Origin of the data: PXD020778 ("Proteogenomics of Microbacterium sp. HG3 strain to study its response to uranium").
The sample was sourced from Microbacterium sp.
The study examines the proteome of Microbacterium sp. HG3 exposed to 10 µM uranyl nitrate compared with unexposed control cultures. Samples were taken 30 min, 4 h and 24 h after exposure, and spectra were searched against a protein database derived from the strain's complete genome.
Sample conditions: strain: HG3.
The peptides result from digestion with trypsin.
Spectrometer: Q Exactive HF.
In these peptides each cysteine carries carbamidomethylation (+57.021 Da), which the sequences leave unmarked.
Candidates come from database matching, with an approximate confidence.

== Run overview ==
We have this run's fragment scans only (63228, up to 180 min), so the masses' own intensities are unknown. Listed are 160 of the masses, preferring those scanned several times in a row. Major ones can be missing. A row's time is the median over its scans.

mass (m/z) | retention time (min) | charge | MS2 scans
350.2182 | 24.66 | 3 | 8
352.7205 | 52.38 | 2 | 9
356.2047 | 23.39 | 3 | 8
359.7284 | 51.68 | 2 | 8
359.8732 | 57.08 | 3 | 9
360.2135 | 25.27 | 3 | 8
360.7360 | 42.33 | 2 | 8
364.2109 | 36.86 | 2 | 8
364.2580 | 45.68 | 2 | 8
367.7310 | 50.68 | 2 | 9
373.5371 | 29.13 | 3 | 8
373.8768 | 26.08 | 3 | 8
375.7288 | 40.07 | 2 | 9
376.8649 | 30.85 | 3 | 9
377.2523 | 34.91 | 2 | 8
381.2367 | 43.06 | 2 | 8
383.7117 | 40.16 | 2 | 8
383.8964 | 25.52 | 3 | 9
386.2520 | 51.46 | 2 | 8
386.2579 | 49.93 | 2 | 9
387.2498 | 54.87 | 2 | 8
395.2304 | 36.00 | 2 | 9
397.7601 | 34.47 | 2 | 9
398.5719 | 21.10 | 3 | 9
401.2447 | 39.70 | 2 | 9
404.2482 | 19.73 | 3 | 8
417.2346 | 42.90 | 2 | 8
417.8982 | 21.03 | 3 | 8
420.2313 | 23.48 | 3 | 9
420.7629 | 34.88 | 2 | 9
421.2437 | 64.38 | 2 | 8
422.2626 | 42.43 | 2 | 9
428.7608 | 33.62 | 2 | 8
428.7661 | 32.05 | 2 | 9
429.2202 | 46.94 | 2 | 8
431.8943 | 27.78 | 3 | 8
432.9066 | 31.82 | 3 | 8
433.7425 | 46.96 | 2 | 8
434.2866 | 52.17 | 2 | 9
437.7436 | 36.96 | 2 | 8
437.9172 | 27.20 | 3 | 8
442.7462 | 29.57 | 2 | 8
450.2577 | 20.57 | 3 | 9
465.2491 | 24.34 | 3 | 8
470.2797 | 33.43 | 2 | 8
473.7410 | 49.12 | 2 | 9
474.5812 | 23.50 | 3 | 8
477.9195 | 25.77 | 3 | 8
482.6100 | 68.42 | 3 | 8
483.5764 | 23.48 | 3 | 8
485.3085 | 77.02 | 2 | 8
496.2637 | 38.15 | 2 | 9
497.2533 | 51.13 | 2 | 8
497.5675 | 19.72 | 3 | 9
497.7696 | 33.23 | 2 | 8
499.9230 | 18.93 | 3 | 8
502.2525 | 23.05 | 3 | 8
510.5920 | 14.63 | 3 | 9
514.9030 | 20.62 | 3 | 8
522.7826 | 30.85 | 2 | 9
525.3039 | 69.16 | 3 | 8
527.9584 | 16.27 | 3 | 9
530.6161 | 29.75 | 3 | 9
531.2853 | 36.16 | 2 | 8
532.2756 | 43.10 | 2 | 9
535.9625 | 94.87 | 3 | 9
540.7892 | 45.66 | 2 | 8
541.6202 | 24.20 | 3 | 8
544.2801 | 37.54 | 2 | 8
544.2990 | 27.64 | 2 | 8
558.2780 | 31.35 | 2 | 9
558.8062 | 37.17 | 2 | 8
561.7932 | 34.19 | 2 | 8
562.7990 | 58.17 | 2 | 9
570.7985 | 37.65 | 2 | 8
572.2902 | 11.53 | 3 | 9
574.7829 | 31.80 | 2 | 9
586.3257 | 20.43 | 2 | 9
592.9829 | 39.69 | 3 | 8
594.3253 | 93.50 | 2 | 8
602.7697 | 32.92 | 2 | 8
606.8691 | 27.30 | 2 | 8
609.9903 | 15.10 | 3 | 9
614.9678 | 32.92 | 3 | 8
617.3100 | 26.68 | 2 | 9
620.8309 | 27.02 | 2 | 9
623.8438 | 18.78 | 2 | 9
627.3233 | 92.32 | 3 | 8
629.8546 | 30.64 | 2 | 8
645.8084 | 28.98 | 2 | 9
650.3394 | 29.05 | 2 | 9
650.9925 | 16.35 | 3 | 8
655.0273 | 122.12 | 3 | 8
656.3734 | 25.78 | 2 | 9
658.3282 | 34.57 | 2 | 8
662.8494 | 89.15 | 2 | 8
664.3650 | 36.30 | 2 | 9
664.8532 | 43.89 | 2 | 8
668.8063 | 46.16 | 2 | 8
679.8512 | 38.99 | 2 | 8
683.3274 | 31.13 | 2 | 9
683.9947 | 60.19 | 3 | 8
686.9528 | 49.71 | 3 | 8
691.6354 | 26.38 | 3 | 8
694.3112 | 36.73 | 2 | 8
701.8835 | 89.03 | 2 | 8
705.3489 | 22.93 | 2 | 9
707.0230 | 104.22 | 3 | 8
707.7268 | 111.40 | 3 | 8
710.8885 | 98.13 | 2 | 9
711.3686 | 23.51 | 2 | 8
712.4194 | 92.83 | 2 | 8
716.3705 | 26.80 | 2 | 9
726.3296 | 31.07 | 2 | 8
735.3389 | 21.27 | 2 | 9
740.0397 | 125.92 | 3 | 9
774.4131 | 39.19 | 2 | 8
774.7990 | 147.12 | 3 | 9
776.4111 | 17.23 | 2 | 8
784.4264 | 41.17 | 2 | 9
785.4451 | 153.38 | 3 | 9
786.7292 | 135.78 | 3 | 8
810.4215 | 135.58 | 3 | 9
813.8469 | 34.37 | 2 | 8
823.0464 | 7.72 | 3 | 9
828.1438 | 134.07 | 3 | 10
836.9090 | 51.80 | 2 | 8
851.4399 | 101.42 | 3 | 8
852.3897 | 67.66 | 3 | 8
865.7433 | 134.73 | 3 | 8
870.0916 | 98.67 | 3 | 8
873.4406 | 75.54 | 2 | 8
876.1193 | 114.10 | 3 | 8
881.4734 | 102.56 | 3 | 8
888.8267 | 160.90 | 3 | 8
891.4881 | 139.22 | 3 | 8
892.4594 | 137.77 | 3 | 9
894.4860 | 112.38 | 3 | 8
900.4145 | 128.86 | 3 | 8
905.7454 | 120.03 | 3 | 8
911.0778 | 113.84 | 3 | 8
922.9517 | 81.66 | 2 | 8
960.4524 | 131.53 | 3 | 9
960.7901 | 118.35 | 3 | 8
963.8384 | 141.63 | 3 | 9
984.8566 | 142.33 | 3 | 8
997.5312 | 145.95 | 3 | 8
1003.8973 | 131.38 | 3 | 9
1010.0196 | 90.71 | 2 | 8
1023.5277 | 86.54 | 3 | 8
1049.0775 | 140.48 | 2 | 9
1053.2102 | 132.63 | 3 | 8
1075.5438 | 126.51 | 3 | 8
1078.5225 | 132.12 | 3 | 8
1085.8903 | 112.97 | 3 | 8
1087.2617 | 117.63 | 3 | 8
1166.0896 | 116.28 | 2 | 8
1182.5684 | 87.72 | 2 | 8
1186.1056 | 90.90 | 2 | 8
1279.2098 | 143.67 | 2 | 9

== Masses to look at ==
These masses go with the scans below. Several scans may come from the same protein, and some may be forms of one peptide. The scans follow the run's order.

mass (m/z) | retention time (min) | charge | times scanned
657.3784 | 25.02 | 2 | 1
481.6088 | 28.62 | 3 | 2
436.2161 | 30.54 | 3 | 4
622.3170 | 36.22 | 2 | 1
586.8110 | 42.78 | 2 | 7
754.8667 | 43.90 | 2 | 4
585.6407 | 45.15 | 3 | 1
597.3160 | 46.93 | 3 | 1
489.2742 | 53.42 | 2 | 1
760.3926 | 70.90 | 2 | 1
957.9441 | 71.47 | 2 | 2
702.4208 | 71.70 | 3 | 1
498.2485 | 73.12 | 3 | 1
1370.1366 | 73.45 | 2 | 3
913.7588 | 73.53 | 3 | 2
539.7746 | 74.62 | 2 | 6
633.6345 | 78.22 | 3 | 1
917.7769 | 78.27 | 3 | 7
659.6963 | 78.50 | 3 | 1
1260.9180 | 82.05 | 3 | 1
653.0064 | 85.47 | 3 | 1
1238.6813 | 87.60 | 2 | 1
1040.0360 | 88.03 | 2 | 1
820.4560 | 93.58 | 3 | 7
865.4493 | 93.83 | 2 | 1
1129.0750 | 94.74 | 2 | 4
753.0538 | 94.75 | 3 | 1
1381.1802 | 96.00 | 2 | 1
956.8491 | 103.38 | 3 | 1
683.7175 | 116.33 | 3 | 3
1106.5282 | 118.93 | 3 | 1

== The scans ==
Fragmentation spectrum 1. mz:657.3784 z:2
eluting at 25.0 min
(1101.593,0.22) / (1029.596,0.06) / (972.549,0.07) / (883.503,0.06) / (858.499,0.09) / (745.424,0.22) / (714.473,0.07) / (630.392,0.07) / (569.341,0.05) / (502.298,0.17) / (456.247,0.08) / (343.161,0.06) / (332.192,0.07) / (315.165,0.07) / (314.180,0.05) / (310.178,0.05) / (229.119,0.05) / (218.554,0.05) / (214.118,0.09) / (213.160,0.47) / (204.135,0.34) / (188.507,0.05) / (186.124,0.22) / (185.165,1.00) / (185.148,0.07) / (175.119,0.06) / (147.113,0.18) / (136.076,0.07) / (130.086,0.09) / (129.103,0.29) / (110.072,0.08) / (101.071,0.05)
Peptide: LVENIDKAVQGK - very high
Protein: MoxR-like ATPase (MLI01_16150, A0A4Y4B8H6, Microbacterium maritypicum)
Explained peaks:
  101.07 imm Q
  129.10 y(1)-H2O
  130.09 y(1)-NH3
  147.11 y(1)
  185.17 a(2)
  186.12 y(2)-H2O
  204.14 y(2)
  213.16 b(2)
  229.12 VE internal
  314.18 y(3)-H2O
  315.17 y(3)-NH3
  332.19 y(3)
  343.16 VEN internal
  456.25 b(4)
  502.30 y(5)
  630.39 y(6)
  745.42 y(7)
  858.50 y(8)
  883.50 b(8)
  972.55 y(9)
  1101.59 y(10)

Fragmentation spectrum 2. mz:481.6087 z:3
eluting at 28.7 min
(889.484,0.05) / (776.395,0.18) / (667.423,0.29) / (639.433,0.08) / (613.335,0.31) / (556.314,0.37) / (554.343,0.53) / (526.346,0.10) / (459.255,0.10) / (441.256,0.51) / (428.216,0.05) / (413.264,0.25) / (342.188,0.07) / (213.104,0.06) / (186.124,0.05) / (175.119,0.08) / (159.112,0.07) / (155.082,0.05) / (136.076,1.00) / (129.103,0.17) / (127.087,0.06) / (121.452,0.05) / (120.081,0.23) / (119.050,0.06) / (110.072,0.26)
Peptide: RGQVILYGPPGTGK - very high
Protein: AAA family ATPase (NMQ05_01060, A0ACD4B6N2, Microbacterium maritypicum)
Explained peaks:
  127.09 GP-CO internal
  129.10 y(1)-H2O
  136.08 imm Y
  155.08 GP internal
  186.12 y(2)-H2O
  342.19 b(3)
  413.26 a(4)
  441.26 b(4)
  459.26 y(5)
  526.35 a(5)
  554.34 b(5)
  556.31 y(6)
  613.34 y(7)
  639.43 a(6)
  667.42 b(6)
  776.40 y(8)
  889.48 y(9)

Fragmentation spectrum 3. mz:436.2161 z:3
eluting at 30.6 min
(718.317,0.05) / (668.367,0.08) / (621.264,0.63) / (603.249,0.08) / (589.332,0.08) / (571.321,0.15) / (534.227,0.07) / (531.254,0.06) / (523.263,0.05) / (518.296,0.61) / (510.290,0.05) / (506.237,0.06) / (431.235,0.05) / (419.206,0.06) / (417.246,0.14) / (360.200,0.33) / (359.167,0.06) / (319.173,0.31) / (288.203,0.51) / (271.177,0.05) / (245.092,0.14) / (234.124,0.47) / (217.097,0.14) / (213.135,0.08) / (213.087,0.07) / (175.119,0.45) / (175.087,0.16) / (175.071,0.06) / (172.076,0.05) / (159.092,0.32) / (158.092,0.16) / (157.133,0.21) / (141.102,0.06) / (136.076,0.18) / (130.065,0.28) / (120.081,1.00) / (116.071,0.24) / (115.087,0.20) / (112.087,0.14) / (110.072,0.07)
Peptide: SDRFDPATEIR - very high
Explained peaks:
  112.09 imm R-NH3
  120.08 imm F
  158.09 y(1)-NH3
  175.07 a(2)
  175.12 y(1)
  213.09 DP internal
  271.18 y(2)-NH3
  288.20 y(2)
  359.17 b(3)
  417.25 y(3)
  419.21 DRF internal
  506.24 b(4)
  518.30 y(4)
  571.32 y(5)-H2O
  589.33 y(5)
  603.25 b(5)-H2O
  621.26 b(5)
  668.37 y(6)-H2O
  718.32 b(6)

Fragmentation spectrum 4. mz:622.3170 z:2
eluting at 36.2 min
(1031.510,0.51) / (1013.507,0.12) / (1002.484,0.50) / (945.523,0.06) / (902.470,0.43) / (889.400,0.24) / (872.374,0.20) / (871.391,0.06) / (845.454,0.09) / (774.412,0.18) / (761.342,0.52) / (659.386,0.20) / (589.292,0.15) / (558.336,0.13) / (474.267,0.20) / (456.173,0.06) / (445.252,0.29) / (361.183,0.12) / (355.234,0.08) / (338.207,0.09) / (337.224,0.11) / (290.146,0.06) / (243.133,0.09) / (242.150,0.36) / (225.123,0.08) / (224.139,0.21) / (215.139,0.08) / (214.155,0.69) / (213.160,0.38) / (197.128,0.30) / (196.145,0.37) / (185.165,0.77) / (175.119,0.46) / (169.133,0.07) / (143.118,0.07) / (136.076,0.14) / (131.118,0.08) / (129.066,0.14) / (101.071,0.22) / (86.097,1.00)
Peptide: QILQGDDIADR - very high
Explained peaks:
  86.10 imm L/I
  101.07 a(1)
  175.12 y(1)
  214.16 a(2)
  224.14 b(2)-H2O
  225.12 b(2)-NH3
  242.15 b(2)
  290.15 y(2)
  337.22 b(3)-H2O
  338.21 b(3)-NH3
  355.23 b(3)
  361.18 y(3)
  474.27 y(4)
  589.29 y(5)
  761.34 y(7)
  871.39 y(8)-H2O
  872.37 y(8)-NH3
  889.40 y(8)
  1002.48 y(9)

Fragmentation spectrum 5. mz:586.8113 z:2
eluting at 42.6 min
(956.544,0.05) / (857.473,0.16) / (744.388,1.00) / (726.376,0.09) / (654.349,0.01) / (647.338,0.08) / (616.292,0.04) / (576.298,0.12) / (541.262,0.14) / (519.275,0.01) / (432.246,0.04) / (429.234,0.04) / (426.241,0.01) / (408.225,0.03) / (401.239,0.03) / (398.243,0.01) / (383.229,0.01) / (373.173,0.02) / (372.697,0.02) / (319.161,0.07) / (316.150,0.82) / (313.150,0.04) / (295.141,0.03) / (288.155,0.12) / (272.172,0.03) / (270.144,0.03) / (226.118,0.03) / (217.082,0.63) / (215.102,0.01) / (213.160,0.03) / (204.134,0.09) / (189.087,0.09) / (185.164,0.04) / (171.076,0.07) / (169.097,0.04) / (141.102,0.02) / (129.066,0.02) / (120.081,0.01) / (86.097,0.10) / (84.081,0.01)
Peptide: TDVLPAGSLDGK - very high
Protein: SDR family NAD(P)-dependent oxidoreductase (F6W70_08195, A0AAD4A0A2, Microbacterium maritypicum)
Explained peaks:
  84.08 imm K-NH3
  86.10 imm L/I
  129.07 AG internal
  141.10 PA-CO internal
  169.10 PA internal
  185.16 VL-CO internal
  189.09 a(2)
  204.13 y(2)
  213.16 VL internal
  215.10 DV internal
  217.08 b(2)
  226.12 PAG internal
  288.16 a(3)
  313.15 PAGS internal
  316.15 b(3)
  319.16 y(3)
  372.70 y(8)++
  373.17 GSLD internal
  401.24 a(4)
  429.23 b(4)
  432.25 y(4)
  519.28 y(5)
  541.26 PAGSLD internal
  576.30 y(6)
  647.34 y(7)
  654.35 b(7)
  726.38 y(8)-H2O
  744.39 y(8)
  857.47 y(9)
  956.54 y(10)

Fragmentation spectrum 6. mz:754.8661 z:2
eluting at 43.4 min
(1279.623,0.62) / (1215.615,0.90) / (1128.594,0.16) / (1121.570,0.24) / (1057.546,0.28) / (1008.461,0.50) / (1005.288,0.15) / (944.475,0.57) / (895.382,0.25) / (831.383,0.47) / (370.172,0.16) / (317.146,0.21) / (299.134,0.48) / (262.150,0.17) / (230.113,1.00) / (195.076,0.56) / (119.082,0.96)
Peptide: TQSALLEVM(ox)EESR - very high
Protein: MoxR-like ATPase (MLI01_16150, A0A4Y4B8H6, Microbacterium maritypicum)
Explained peaks:
  230.11 b(2)
  262.15 y(2)
  299.13 b(3)-H2O
  317.15 b(3)
  370.17 b(4)-H2O
  831.38 y(7)-CH4SO
  895.38 y(7)
  944.48 y(8)-CH4SO
  1008.46 y(8)
  1057.55 y(9)-CH4SO
  1121.57 y(9)
  1128.59 y(10)-CH4SO
  1215.62 y(11)-CH4SO
  1279.62 y(11)

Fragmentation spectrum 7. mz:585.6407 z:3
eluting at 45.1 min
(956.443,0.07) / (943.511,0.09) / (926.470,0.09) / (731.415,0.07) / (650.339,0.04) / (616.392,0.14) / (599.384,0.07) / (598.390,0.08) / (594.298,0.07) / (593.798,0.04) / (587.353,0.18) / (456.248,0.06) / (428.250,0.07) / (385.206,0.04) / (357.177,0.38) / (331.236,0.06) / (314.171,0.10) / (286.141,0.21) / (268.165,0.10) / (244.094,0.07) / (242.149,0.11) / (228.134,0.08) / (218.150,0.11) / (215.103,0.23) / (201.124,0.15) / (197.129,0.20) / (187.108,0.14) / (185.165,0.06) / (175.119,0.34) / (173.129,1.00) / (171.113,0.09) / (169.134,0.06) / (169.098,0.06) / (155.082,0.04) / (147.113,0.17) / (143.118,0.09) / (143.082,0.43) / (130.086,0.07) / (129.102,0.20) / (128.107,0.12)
Peptide: AAVDVLGGEPDDATLRR - very high
Explained peaks:
  143.08 b(2)
  175.12 y(1)
  228.13 LGG internal
  242.15 b(3)
  244.09 GGE internal
  286.14 AVD internal
  314.17 VDV internal
  357.18 b(4)
  428.25 a(5)
  456.25 b(5)
  593.80 y(11)++
  616.39 y(5)
  650.34 y(12)++
  731.42 y(6)
  926.47 y(8)-NH3
  943.51 y(8)

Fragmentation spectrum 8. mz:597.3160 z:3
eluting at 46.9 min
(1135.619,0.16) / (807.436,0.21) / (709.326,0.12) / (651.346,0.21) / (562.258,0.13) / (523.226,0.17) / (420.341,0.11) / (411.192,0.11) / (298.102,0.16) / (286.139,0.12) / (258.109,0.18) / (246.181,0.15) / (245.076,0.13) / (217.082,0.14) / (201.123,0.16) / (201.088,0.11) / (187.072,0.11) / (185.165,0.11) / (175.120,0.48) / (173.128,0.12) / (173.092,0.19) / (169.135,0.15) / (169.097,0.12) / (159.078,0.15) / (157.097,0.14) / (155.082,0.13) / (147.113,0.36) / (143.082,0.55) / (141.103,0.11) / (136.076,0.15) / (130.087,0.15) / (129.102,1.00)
Peptide: unassigned

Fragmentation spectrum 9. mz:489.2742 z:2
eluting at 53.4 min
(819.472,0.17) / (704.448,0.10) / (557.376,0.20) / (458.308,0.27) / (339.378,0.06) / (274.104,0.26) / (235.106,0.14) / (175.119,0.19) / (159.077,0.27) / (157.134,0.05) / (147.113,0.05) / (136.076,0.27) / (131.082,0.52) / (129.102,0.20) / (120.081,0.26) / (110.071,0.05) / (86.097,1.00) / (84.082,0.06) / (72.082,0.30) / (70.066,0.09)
Peptide: SADFVVLAR - very high
Protein: Amidohydrolase (NMQ05_05875, A0ACD4B9T7, Microbacterium maritypicum)
Explained peaks:
  72.08 imm V
  86.10 imm L/I
  120.08 imm F
  131.08 a(2)
  159.08 b(2)
  175.12 y(1)
  274.10 b(3)
  458.31 y(4)
  557.38 y(5)
  704.45 y(6)
  819.47 y(7)

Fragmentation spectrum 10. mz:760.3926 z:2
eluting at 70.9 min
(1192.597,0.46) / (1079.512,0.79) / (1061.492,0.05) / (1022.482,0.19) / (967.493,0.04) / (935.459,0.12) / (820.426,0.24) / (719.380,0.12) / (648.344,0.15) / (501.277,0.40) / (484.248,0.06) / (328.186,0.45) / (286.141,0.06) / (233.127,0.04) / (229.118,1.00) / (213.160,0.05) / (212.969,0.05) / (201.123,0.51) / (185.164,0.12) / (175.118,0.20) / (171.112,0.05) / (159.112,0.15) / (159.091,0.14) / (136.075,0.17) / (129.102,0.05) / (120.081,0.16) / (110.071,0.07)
Peptide: DLVLGSDTAFPTQR - very high
Protein: AAA family ATPase (NMQ05_01060, A0ACD4B6N2, Microbacterium maritypicum)
Explained peaks:
  120.08 imm F
  171.11 LG internal
  175.12 y(1)
  185.16 LV-CO internal
  201.12 a(2)
  213.16 LV internal
  229.12 b(2)
  328.19 b(3)
  484.25 y(4)-NH3
  501.28 y(4)
  648.34 y(5)
  719.38 y(6)
  820.43 y(7)
  935.46 y(8)
  1022.48 y(9)
  1061.49 y(10)-H2O
  1079.51 y(10)
  1192.60 y(11)

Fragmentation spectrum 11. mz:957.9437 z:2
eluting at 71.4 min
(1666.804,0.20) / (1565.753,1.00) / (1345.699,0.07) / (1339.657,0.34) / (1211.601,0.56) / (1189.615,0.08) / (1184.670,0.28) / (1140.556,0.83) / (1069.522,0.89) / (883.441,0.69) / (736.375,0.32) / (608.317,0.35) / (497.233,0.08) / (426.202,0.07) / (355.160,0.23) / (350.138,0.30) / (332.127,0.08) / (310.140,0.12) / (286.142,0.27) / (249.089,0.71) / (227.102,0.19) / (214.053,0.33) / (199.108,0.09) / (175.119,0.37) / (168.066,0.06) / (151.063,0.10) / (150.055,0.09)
Peptide: TM(ox)TPEQAAWFQGTFQR - very high
Protein: MoxR-like ATPase (MLI01_16150, A0A4Y4B8H6, Microbacterium maritypicum)
Explained peaks:
  175.12 y(1)
  199.11 TP internal
  227.10 PE internal
  249.09 b(2)
  286.14 b(3)-CH4SO
  332.13 b(3)-H2O
  350.14 b(3)
  355.16 PEQ internal
  426.20 PEQA internal
  497.23 PEQAA internal
  608.32 y(5)
  736.38 y(6)
  883.44 y(7)
  1069.52 y(8)
  1140.56 y(9)
  1211.60 y(10)
  1339.66 y(11)
  1565.75 y(13)
  1666.80 y(14)

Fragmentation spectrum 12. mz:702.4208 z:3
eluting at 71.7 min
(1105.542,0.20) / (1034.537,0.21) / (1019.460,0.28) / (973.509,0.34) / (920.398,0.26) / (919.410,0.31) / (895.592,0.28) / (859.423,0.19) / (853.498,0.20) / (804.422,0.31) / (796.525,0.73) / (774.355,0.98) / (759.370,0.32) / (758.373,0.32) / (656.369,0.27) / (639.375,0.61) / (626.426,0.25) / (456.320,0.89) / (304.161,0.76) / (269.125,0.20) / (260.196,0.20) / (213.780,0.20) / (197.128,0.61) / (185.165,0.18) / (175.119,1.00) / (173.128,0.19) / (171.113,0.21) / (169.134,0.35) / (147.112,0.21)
Peptide: RTLTPSPVAQSAVGLGLPVIK isolated at M+1 - high
Explained peaks:
  147.11 y(1)
  260.20 y(2)
  456.32 y(4)
  626.43 y(6)
  656.37 b(6)
  796.53 y(8)
  895.59 y(9)

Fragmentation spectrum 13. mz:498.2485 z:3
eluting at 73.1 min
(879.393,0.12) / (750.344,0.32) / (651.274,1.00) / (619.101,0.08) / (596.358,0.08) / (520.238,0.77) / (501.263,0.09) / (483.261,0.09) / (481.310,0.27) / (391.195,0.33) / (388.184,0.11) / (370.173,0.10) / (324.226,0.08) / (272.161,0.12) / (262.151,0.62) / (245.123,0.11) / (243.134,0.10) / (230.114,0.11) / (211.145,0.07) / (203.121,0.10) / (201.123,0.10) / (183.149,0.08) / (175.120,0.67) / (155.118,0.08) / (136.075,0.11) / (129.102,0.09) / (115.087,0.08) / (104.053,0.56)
Compared with scan 6, the neutral mass is about 15.99 Da lighter. The peaks in common include that scan's b(2) and y(2). Shifted by that mass: that scan's y(7) to 879.39.
Peptide: TQSALLEVMEESR - very high
Protein: MoxR-like ATPase (MLI01_16150, A0A4Y4B8H6, Microbacterium maritypicum)
Explained peaks:
  104.05 imm M
  175.12 y(1)
  230.11 b(2)
  243.13 LE internal
  245.12 y(2)-NH3
  262.15 y(2)
  272.16 SAL internal
  370.17 b(4)-H2O
  388.18 b(4)
  391.20 y(3)
  483.26 b(5)-H2O
  501.26 b(5)
  520.24 y(4)
  651.27 y(5)
  750.34 y(6)
  879.39 y(7)

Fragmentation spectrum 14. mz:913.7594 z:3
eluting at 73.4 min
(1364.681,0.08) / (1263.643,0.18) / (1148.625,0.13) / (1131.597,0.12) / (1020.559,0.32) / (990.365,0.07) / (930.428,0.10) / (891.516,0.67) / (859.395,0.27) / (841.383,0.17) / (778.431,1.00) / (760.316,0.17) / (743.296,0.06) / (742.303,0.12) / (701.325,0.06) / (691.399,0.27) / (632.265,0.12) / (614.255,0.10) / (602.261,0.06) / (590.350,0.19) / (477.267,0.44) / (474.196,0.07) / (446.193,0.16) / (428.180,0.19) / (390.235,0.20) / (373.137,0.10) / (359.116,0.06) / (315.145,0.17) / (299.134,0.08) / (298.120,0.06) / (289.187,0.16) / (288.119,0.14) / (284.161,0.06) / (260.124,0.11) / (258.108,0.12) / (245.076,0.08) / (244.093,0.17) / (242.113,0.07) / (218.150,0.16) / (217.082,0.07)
Peptide: SATGEWQVADENSTDQEISTLSTAAK - very high
Explained peaks:
  217.08 TD internal
  218.15 y(2)
  242.11 b(3)-H2O
  244.09 EN internal
  245.08 DE internal
  258.11 QE internal
  260.12 b(3)
  288.12 TGE internal
  289.19 y(3)
  299.13 b(4)-H2O
  315.15 WQ internal
  373.14 DQE internal
  390.24 y(4)
  428.18 b(5)-H2O
  446.19 b(5)
  474.20 TGEW internal
  477.27 y(5)
  590.35 y(6)
  614.26 b(6)-H2O
  632.27 b(6)
  691.40 y(7)
  743.30 b(7)-NH3
  778.43 y(8)
  841.38 b(8)-H2O
  859.40 b(8)
  891.52 y(9)
  930.43 b(9)
  1020.56 y(10)
  1131.60 y(11)-NH3
  1148.63 y(11)
  1263.64 y(12)
  1364.68 y(13)

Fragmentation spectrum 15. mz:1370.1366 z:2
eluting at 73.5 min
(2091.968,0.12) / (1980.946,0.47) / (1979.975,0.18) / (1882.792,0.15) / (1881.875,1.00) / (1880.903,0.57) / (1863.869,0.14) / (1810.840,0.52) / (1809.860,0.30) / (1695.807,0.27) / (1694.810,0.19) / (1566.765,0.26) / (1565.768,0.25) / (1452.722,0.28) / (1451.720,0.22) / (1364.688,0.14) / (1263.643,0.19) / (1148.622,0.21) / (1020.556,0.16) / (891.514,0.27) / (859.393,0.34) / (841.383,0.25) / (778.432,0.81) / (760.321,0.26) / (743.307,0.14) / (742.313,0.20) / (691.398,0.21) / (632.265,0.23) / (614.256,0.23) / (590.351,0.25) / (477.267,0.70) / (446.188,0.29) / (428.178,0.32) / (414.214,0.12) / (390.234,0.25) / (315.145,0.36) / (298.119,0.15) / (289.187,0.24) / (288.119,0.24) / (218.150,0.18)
Same neutral mass as scan 14, at another charge and at about the same time. Recurring here: that scan's y(6), y(7), y(8), y(9), y(10), y(11), y(12) and y(13).
Peptide: SATGEWQVADENSTDQEISTLSTAAK - very high
Explained peaks:
  218.15 y(2)
  288.12 TGE internal
  289.19 y(3)
  315.15 WQ internal
  390.23 y(4)
  414.21 WQV internal
  428.18 b(5)-H2O
  446.19 b(5)
  477.27 y(5)
  590.35 y(6)
  614.26 b(6)-H2O
  632.27 b(6)
  691.40 y(7)
  742.31 b(7)-H2O
  743.31 b(7)-NH3
  760.32 b(7)
  778.43 y(8)
  841.38 b(8)-H2O
  859.39 b(8)
  891.51 y(9)
  1020.56 y(10)
  1148.62 y(11)
  1263.64 y(12)
  1364.69 y(13)
  1451.72 y(14)
  1452.72 y(14) M+1
  1565.77 y(15)
  1566.77 y(15) M+1
  1694.81 y(16)
  1695.81 y(16) M+1

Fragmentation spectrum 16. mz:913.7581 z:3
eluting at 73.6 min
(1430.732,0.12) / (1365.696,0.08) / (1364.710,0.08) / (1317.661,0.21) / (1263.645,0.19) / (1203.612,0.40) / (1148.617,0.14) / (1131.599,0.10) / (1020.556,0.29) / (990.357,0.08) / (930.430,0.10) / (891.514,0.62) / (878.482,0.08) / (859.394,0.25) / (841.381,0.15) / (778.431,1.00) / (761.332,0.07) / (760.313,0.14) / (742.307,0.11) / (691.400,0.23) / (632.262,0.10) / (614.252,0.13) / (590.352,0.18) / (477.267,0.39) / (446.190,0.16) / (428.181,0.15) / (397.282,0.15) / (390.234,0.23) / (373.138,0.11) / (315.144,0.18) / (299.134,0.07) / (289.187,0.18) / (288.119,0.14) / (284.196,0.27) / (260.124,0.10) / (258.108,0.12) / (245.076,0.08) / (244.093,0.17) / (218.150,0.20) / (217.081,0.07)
Same precursor as scan 14 and at about the same time. Shared peaks include that scan's y(5), y(6), y(7), y(8), y(9), y(10), y(11) and y(12).
Peptide: SATGEWQVADENSTDQEISTLSTAAK - very high
Explained peaks:
  217.08 TD internal
  218.15 y(2)
  244.09 EN internal
  245.08 DE internal
  258.11 QE internal
  260.12 b(3)
  288.12 TGE internal
  289.19 y(3)
  299.13 b(4)-H2O
  315.14 WQ internal
  373.14 DQE internal
  390.23 y(4)
  428.18 b(5)-H2O
  446.19 b(5)
  477.27 y(5)
  590.35 y(6)
  614.25 b(6)-H2O
  632.26 b(6)
  691.40 y(7)
  778.43 y(8)
  841.38 b(8)-H2O
  859.39 b(8)
  891.51 y(9)
  930.43 b(9)
  1020.56 y(10)
  1131.60 y(11)-NH3
  1148.62 y(11)
  1263.65 y(12)
Probable second peptide in the scan: ALVIINPNNPTGVVYSR, charge 2, m/z 914.01; its peaks: b(3) 284.20, b(4) 397.28, y(11) 1203.61, y(12) 1317.66, y(13) 1430.73

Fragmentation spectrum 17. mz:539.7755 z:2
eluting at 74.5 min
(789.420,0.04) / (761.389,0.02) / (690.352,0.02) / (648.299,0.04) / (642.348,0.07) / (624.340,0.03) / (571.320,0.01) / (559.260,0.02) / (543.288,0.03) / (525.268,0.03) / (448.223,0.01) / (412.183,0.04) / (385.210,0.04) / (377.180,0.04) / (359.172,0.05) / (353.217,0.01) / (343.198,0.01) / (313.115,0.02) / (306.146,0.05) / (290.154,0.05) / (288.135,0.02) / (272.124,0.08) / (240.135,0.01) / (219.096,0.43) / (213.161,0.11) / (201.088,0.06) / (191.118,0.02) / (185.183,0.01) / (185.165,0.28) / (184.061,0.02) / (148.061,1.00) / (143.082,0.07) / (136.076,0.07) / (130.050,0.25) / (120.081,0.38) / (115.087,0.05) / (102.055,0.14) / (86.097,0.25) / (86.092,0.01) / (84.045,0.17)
Peptide: LVGDVSAFAAE - very high
Protein: SDR family NAD(P)-dependent oxidoreductase (F6W70_08195, A0AAD4A0A2, Microbacterium maritypicum)
Explained peaks:
  84.05 imm E-H2O
  86.10 imm L/I
  102.06 imm E
  115.09 AA-CO internal
  120.08 imm F
  130.05 y(1)-H2O
  143.08 AA internal
  148.06 y(1)
  185.17 a(2)
  201.09 y(2)-H2O
  213.16 b(2)
  219.10 y(2)
  272.12 y(3)-H2O
  288.14 SAF-H2O internal
  290.15 AFA internal
  306.15 SAF internal
  377.18 SAFA internal
  385.21 b(4)
  624.34 b(7)-H2O
  642.35 b(7)
  789.42 b(8)

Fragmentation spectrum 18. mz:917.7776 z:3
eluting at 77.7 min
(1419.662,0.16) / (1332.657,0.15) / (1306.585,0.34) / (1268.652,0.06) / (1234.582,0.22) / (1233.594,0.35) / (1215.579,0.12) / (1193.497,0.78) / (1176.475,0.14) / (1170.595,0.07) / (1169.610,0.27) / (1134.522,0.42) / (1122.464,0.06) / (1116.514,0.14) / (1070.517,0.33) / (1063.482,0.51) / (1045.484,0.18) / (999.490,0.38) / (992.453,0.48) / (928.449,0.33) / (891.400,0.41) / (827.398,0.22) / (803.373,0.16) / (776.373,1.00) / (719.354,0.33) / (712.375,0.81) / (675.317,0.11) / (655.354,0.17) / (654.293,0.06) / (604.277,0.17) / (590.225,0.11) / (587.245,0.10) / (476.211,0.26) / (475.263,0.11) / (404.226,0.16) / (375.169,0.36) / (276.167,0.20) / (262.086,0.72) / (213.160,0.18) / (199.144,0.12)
Peptide: not identified

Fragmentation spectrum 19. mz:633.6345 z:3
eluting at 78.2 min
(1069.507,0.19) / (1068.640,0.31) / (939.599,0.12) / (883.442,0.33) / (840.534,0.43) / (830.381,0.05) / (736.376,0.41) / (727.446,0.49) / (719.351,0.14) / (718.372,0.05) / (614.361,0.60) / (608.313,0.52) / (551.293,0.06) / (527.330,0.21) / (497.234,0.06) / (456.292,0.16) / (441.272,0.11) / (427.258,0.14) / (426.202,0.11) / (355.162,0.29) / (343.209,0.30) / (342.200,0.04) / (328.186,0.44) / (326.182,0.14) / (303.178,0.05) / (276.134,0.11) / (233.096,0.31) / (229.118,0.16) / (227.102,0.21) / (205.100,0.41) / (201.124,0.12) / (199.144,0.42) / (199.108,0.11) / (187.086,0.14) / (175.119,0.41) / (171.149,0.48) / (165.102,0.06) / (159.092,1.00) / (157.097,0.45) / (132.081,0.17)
Relative to scan 11, this peptide measures about 15.99 Da lighter. The peaks in common include that scan's y(1), y(5), y(6) and y(7). Shifted by that mass: scan 11's b(2) to 233.10.
Peptide: TMTPEQAAWFQGTFQR - very high
Protein: MoxR-like ATPase (MLI01_16150, A0A4Y4B8H6, Microbacterium maritypicum)
Explained peaks:
  159.09 imm W
  175.12 y(1)
  205.10 a(2)
  233.10 b(2)
  303.18 y(2)
  355.16 PEQ internal
  426.20 PEQA internal
  497.23 PEQAA internal
  551.29 y(4)
  608.31 y(5)
  719.35 y(6)-NH3
  736.38 y(6)
  830.38 b(8)
  883.44 y(7)

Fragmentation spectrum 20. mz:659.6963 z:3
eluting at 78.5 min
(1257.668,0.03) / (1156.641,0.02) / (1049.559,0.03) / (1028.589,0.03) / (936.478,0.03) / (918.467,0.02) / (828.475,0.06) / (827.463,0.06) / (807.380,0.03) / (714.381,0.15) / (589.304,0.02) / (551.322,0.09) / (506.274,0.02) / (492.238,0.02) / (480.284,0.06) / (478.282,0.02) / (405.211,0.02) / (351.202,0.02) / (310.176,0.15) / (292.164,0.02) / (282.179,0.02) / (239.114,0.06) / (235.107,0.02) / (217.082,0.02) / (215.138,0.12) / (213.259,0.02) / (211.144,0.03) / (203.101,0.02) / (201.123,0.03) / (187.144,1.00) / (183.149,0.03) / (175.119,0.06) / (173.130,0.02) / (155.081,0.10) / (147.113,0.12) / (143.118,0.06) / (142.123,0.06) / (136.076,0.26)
Peptide: TIPGITHTESLLYAGLYK - very high
Explained peaks:
  136.08 imm Y
  147.11 y(1)
  155.08 PG internal
  173.13 SL-CO internal
  183.15 IP-CO internal
  187.14 a(2)
  201.12 SL internal
  211.14 IP internal
  215.14 b(2)
  217.08 ES internal
  235.11 YA internal
  239.11 TH internal
  292.16 y(2)-H2O
  310.18 y(2)
  351.20 b(4)-H2O
  405.21 LYAG internal
  480.28 y(4)
  506.27 PGITH internal
  551.32 y(5)
  714.38 y(6)
  827.46 y(7)
  1156.64 y(10)
  1257.67 y(11)

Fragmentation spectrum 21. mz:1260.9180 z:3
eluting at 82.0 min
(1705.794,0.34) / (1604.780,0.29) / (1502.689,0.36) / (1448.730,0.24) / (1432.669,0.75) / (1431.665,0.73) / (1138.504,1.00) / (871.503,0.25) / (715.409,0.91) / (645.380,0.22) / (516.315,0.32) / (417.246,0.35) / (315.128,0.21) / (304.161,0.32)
Peptide: WAGHGVAMAGAEPLVQDAADETTASNDEDGVAQVIER - low
Explained peaks:
  304.16 y(2)
  315.13 QDA internal
  417.25 y(3)
  516.32 y(4)
  715.41 y(6)
  871.50 y(8)
  1138.50 b(12)
  1431.67 y(13)
  1432.67 y(13) M+1
  1502.69 y(14)

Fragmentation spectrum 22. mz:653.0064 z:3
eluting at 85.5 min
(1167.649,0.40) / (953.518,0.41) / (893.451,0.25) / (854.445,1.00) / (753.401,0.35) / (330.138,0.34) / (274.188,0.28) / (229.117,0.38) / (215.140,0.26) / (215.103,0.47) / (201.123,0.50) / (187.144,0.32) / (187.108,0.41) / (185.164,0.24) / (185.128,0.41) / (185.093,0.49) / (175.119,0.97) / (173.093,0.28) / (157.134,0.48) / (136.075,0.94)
Peptide: VDDPSYLTLVTAAAHEVR - high
Explained peaks:
  136.08 imm Y
  173.09 TA internal
  175.12 y(1)
  185.09 PS internal
  187.11 a(2)
  187.14 LT-CO internal
  201.12 VT internal
  215.10 b(2)
  215.14 LT internal
  229.12 EV internal
  274.19 y(2)
  753.40 y(7)
  854.45 y(8)
  953.52 y(9)
  1167.65 y(11)

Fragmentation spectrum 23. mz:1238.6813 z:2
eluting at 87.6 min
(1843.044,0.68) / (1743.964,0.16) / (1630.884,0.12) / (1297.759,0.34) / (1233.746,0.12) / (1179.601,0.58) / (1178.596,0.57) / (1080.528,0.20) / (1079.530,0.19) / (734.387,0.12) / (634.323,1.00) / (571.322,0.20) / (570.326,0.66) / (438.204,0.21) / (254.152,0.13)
Peptide: VATVAWANHEVPLALGIVPVGM(ox)SK isolated at M+1 - low
Protein: Iron-siderophore ABC transporter substrate-binding protein (PWF71_01890, A0AAJ6APB2, Microbacterium maritypicum), if the peptide is right
Explained peaks:
  254.15 b(3)-H2O
  438.20 y(4)
  570.33 y(6)-CH4SO
  634.32 y(6)
  1079.53 b(10)
  1080.53 b(10) M+1
  1178.60 b(11)
  1179.60 b(11) M+1
  1297.76 y(13)

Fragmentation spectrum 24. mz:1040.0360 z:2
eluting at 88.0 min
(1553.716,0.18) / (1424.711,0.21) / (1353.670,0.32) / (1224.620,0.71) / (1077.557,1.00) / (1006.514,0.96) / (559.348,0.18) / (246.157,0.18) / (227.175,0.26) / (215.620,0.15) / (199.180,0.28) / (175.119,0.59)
Peptide: LLLDAEAEFAGTSSDTVIAR - very high
Protein: MoxR-like ATPase (MLI01_16150, A0A4Y4B8H6, Microbacterium maritypicum)
Explained peaks:
  175.12 y(1)
  199.18 a(2)
  227.18 b(2)
  246.16 y(2)
  559.35 y(5)
  1006.51 y(10)
  1077.56 y(11)
  1224.62 y(12)
  1353.67 y(13)
  1424.71 y(14)
  1553.72 y(15)

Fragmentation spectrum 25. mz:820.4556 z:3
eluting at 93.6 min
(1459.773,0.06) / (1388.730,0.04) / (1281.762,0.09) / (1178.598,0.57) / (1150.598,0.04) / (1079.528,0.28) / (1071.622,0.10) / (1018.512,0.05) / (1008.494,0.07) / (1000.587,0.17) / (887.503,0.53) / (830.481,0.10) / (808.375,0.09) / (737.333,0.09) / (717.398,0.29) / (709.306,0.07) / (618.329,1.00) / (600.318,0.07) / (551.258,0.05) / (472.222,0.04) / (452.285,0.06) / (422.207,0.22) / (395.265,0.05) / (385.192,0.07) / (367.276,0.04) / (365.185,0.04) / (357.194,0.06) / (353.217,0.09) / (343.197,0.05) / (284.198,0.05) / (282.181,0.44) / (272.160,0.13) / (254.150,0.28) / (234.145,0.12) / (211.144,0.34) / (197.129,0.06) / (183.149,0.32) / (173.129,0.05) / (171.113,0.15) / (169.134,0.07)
Peptide: VATVAWANHEVPLALGIVPVGMSK - very high
Protein: Iron-siderophore ABC transporter substrate-binding protein (PWF71_01890, A0AAJ6APB2, Microbacterium maritypicum)
Explained peaks:
  169.13 VP-CO internal
  171.11 b(2)
  183.15 PL-CO internal
  197.13 VP internal
  211.14 PL internal
  234.15 y(2)
  254.15 b(3)-H2O
  272.16 b(3)
  282.18 PLA internal
  284.20 LGI internal
  343.20 ATVA internal
  353.22 b(4)-H2O
  357.19 VAW internal
  365.19 y(3)
  385.19 PVGM internal
  395.27 PLAL internal
  422.21 y(4)
  452.29 PLALG internal
  472.22 PVGMS internal
  600.32 y(6)-H2O
  618.33 y(6)
  717.40 y(7)
  830.48 y(8)
  887.50 y(9)
  1000.59 y(10)
  1071.62 y(11)
  1079.53 b(10)
  1150.60 a(11)
  1178.60 b(11)
  1281.76 y(13)
  1388.73 b(13)
  1459.77 b(14)

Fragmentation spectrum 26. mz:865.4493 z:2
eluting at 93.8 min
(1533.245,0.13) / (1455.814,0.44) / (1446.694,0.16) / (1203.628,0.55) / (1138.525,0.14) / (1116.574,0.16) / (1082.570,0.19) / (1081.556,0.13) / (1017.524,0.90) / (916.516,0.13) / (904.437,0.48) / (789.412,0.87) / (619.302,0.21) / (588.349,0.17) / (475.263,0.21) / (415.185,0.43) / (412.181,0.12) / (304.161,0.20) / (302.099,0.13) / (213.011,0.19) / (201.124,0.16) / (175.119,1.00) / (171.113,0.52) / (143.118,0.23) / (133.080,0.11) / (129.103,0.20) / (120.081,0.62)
Peptide: GLIDQSVLDGLSVEER - very high
Explained peaks:
  143.12 a(2)
  171.11 b(2)
  175.12 y(1)
  201.12 LS internal
  304.16 y(2)
  619.30 y(5)
  789.41 y(7)
  904.44 y(8)
  1017.52 y(9)
  1116.57 y(10)
  1203.63 y(11)
  1446.69 y(13)

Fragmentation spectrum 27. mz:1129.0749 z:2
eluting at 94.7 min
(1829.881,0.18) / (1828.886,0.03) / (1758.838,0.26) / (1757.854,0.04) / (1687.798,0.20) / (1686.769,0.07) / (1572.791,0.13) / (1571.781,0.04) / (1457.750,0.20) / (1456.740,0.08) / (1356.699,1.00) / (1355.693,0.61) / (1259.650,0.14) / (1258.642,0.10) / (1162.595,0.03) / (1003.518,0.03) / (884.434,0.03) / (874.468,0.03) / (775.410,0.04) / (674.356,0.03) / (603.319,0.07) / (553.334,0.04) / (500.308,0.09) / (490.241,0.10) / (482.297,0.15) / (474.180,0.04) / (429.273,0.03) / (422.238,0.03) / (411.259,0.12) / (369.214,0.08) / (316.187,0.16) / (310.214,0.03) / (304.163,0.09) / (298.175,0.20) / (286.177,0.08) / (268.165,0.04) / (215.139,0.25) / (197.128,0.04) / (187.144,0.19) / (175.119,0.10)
Peptide: TLTLAADDTPPSAEVTALWER - very high
Explained peaks:
  175.12 y(1)
  187.14 a(2)
  197.13 b(2)-H2O
  215.14 b(2)
  268.17 TLA-H2O internal
  286.18 TLA internal
  298.18 b(3)-H2O
  304.16 y(2)
  316.19 b(3)
  411.26 b(4)-H2O
  429.27 b(4)
  482.30 b(5)-H2O
  490.24 y(3)
  500.31 b(5)
  553.33 b(6)-H2O
  603.32 y(4)
  674.36 y(5)
  775.41 y(6)
  874.47 y(7)
  884.43 b(9)-H2O
  1003.52 y(8)
  1258.64 y(11)
  1259.65 y(11) M+1
  1355.69 y(12)
  1356.70 y(12) M+1
  1456.74 y(13)
  1571.78 y(14)
  1757.85 y(16)
  1828.89 y(17)

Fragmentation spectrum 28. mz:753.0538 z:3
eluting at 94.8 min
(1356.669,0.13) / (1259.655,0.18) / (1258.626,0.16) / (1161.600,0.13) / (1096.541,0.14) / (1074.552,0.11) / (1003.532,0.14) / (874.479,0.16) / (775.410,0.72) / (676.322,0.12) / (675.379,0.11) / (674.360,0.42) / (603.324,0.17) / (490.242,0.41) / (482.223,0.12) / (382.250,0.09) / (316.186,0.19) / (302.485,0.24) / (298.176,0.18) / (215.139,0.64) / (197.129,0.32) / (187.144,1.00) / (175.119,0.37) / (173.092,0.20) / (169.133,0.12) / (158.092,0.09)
Same neutral mass as scan 27, at another charge and at about the same time. Recurring here: scan 27's y(1), y(3), y(4), y(5), y(6), y(7), y(8) and y(11).
Peptide: TLTLAADDTPPSAEVTALWER - very high
Explained peaks:
  158.09 y(1)-NH3
  173.09 TA internal
  175.12 y(1)
  187.14 a(2)
  197.13 b(2)-H2O
  215.14 b(2)
  298.18 b(3)-H2O
  316.19 b(3)
  482.22 PPSAE internal
  490.24 y(3)
  603.32 y(4)
  674.36 y(5)
  775.41 y(6)
  874.48 y(7)
  1003.53 y(8)
  1074.55 y(9)
  1096.54 b(11)
  1161.60 y(10)
  1258.63 y(11)

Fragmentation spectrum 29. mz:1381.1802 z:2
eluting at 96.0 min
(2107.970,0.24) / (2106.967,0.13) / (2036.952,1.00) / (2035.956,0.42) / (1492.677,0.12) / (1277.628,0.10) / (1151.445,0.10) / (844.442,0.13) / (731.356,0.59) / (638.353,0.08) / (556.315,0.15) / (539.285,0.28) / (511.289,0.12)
Peptide: GITANVVAPGFIETDMTAELPEETQK - low
Protein: Beta-ketoacyl-ACP reductase (NMQ05_08155, A0ACD4BAD6, Microbacterium maritypicum), if the peptide is right
Explained peaks:
  539.29 b(6)-NH3
  556.32 b(6)
  638.35 b(7)-NH3
  731.36 y(6)
  844.44 y(7)
  1492.68 y(13)
  2035.96 y(18)
  2036.95 y(18) M+1
  2106.97 y(19)
  2107.97 y(19) M+1

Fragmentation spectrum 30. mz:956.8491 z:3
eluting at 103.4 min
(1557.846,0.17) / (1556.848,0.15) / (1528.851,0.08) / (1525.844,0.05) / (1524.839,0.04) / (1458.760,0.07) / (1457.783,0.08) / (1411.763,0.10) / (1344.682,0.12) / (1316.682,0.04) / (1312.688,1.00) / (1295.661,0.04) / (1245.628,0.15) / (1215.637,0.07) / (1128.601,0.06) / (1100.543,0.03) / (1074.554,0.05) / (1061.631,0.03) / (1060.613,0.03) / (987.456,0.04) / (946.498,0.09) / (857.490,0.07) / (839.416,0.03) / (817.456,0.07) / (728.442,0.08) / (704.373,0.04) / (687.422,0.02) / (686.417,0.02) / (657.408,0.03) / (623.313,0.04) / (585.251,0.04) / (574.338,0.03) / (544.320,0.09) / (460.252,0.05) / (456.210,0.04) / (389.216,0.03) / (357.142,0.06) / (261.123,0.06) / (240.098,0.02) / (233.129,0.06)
Peptide: YGIRDVLEQGGGVLVPSGDVEALGQAIR - very high
Explained peaks:
  357.14 PSGD internal
  456.21 PSGDV internal
  544.32 y(5)
  585.25 PSGDVE internal
  623.31 b(12)++
  657.41 y(6)
  704.37 b(6)
  728.44 y(7)
  817.46 b(7)
  857.49 y(8)
  946.50 b(8)
  1074.55 b(9)
  1128.60 y(11)
  1215.64 y(12)
  1245.63 b(12)
  1295.66 y(13)-NH3
  1312.69 y(13)
  1344.68 b(13)
  1411.76 y(14)
  1457.78 b(14)
  1524.84 y(15)
  1525.84 y(15) M+1
  1528.85 a(15)
  1556.85 b(15)
  1557.85 b(15) M+1

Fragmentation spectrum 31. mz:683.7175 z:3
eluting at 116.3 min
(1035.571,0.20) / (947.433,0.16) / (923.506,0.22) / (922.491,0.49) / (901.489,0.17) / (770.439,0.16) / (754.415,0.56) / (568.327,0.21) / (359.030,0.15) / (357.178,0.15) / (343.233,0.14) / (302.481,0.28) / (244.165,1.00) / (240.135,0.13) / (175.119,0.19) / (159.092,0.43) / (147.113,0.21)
Peptide: FHAVIWPALLMAAGLDVPK - very high
Explained peaks:
  147.11 y(1)
  159.09 imm W
  244.17 y(2)
  343.23 y(3)
  357.18 AGLD internal
  568.33 b(5)
  754.42 b(6)
  770.44 y(8)
  901.49 y(9)
  922.49 b(8)
  1035.57 b(9)

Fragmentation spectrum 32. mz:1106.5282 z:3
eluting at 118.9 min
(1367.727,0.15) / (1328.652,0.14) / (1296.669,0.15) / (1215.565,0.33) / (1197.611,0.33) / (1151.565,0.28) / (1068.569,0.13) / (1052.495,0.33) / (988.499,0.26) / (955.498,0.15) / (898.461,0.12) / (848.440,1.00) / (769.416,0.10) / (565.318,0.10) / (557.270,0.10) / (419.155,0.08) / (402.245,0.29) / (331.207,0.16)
Peptide: GLRDDLVEGLEVAGTYDGELYGM(ox)PWYAGVR - very high
Explained peaks:
  331.21 y(3)
  402.25 y(4)
  557.27 b(5)
  565.32 y(5)
  769.42 b(7)
  848.44 y(7)
  898.46 b(8)
  955.50 b(9)
  988.50 y(9)-CH4SO
  1052.50 y(9)
  1068.57 b(10)
  1151.57 y(10)-CH4SO
  1197.61 b(11)
  1215.57 y(10)
  1296.67 b(12)
  1328.65 y(11)
  1367.73 b(13)

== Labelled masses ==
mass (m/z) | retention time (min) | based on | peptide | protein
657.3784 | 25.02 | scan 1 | LVENIDKAVQGK | MoxR-like ATPase (A0A4Y4B8H6)
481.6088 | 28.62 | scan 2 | RGQVILYGPPGTGK | AAA family ATPase (A0ACD4B6N2)
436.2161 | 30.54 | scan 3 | SDRFDPATEIR | -
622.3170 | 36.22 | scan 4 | QILQGDDIADR | -
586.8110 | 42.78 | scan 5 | TDVLPAGSLDGK | SDR family NAD(P)-dependent oxidoreductase (A0AAD4A0A2)
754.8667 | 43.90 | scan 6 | TQSALLEVM(ox)EESR | MoxR-like ATPase (A0A4Y4B8H6)
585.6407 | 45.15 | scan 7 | AAVDVLGGEPDDATLRR | -
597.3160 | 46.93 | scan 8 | not assigned | -
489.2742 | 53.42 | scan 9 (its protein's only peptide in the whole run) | SADFVVLAR | Amidohydrolase (A0ACD4B9T7) (rests on one peptide)
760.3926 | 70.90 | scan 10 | DLVLGSDTAFPTQR | AAA family ATPase (A0ACD4B6N2)
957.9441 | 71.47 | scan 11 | TM(ox)TPEQAAWFQGTFQR | MoxR-like ATPase (A0A4Y4B8H6)
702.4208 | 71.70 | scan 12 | RTLTPSPVAQSAVGLGLPVIK isolated at M+1 | -
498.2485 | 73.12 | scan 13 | TQSALLEVMEESR | MoxR-like ATPase (A0A4Y4B8H6)
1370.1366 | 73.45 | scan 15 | SATGEWQVADENSTDQEISTLSTAAK | -
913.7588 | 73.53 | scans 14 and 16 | SATGEWQVADENSTDQEISTLSTAAK | -
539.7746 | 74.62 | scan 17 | LVGDVSAFAAE | SDR family NAD(P)-dependent oxidoreductase (A0AAD4A0A2)
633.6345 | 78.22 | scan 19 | TMTPEQAAWFQGTFQR | MoxR-like ATPase (A0A4Y4B8H6)
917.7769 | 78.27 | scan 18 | not assigned | -
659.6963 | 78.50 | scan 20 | TIPGITHTESLLYAGLYK | -
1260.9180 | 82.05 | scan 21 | WAGHGVAMAGAEPLVQDAADETTASNDEDGVAQVIER (uncertain) | -
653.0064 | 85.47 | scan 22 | VDDPSYLTLVTAAAHEVR | -
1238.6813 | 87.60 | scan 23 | VATVAWANHEVPLALGIVPVGM(ox)SK isolated at M+1 (uncertain) | Iron-siderophore ABC transporter substrate-binding protein (A0AAJ6APB2), if the peptide is right
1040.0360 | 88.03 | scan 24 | LLLDAEAEFAGTSSDTVIAR | MoxR-like ATPase (A0A4Y4B8H6)
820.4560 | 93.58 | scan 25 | VATVAWANHEVPLALGIVPVGMSK | Iron-siderophore ABC transporter substrate-binding protein (A0AAJ6APB2)
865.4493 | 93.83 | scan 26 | GLIDQSVLDGLSVEER | -
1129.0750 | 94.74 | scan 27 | TLTLAADDTPPSAEVTALWER | -
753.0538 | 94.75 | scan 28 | TLTLAADDTPPSAEVTALWER | -
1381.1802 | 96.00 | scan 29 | GITANVVAPGFIETDMTAELPEETQK (uncertain) | Beta-ketoacyl-ACP reductase (A0ACD4BAD6), if the peptide is right
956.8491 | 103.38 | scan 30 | YGIRDVLEQGGGVLVPSGDVEALGQAIR | -
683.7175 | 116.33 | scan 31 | FHAVIWPALLMAAGLDVPK | -
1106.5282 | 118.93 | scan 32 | GLRDDLVEGLEVAGTYDGELYGM(ox)PWYAGVR | -

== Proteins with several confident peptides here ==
- Scans 1, 6, 11, 13, 19 and 24: 4 peptides of MoxR-like ATPase (MLI01_16150, A0A4Y4B8H6, Microbacterium maritypicum). These scans cover residues 2-29, 122-134 and 290-309 of its 323 residues.
- Scans 2 and 10: 2 peptides of AAA family ATPase (NMQ05_01060, A0ACD4B6N2, Microbacterium maritypicum). These scans cover residues 147-160 and 290-303 of its 557 residues.
- Scans 5 and 17: 2 peptides of SDR family NAD(P)-dependent oxidoreductase (F6W70_08195, A0AAD4A0A2, Microbacterium maritypicum). These scans cover residues 2-13 and 244-254 of its 254 residues.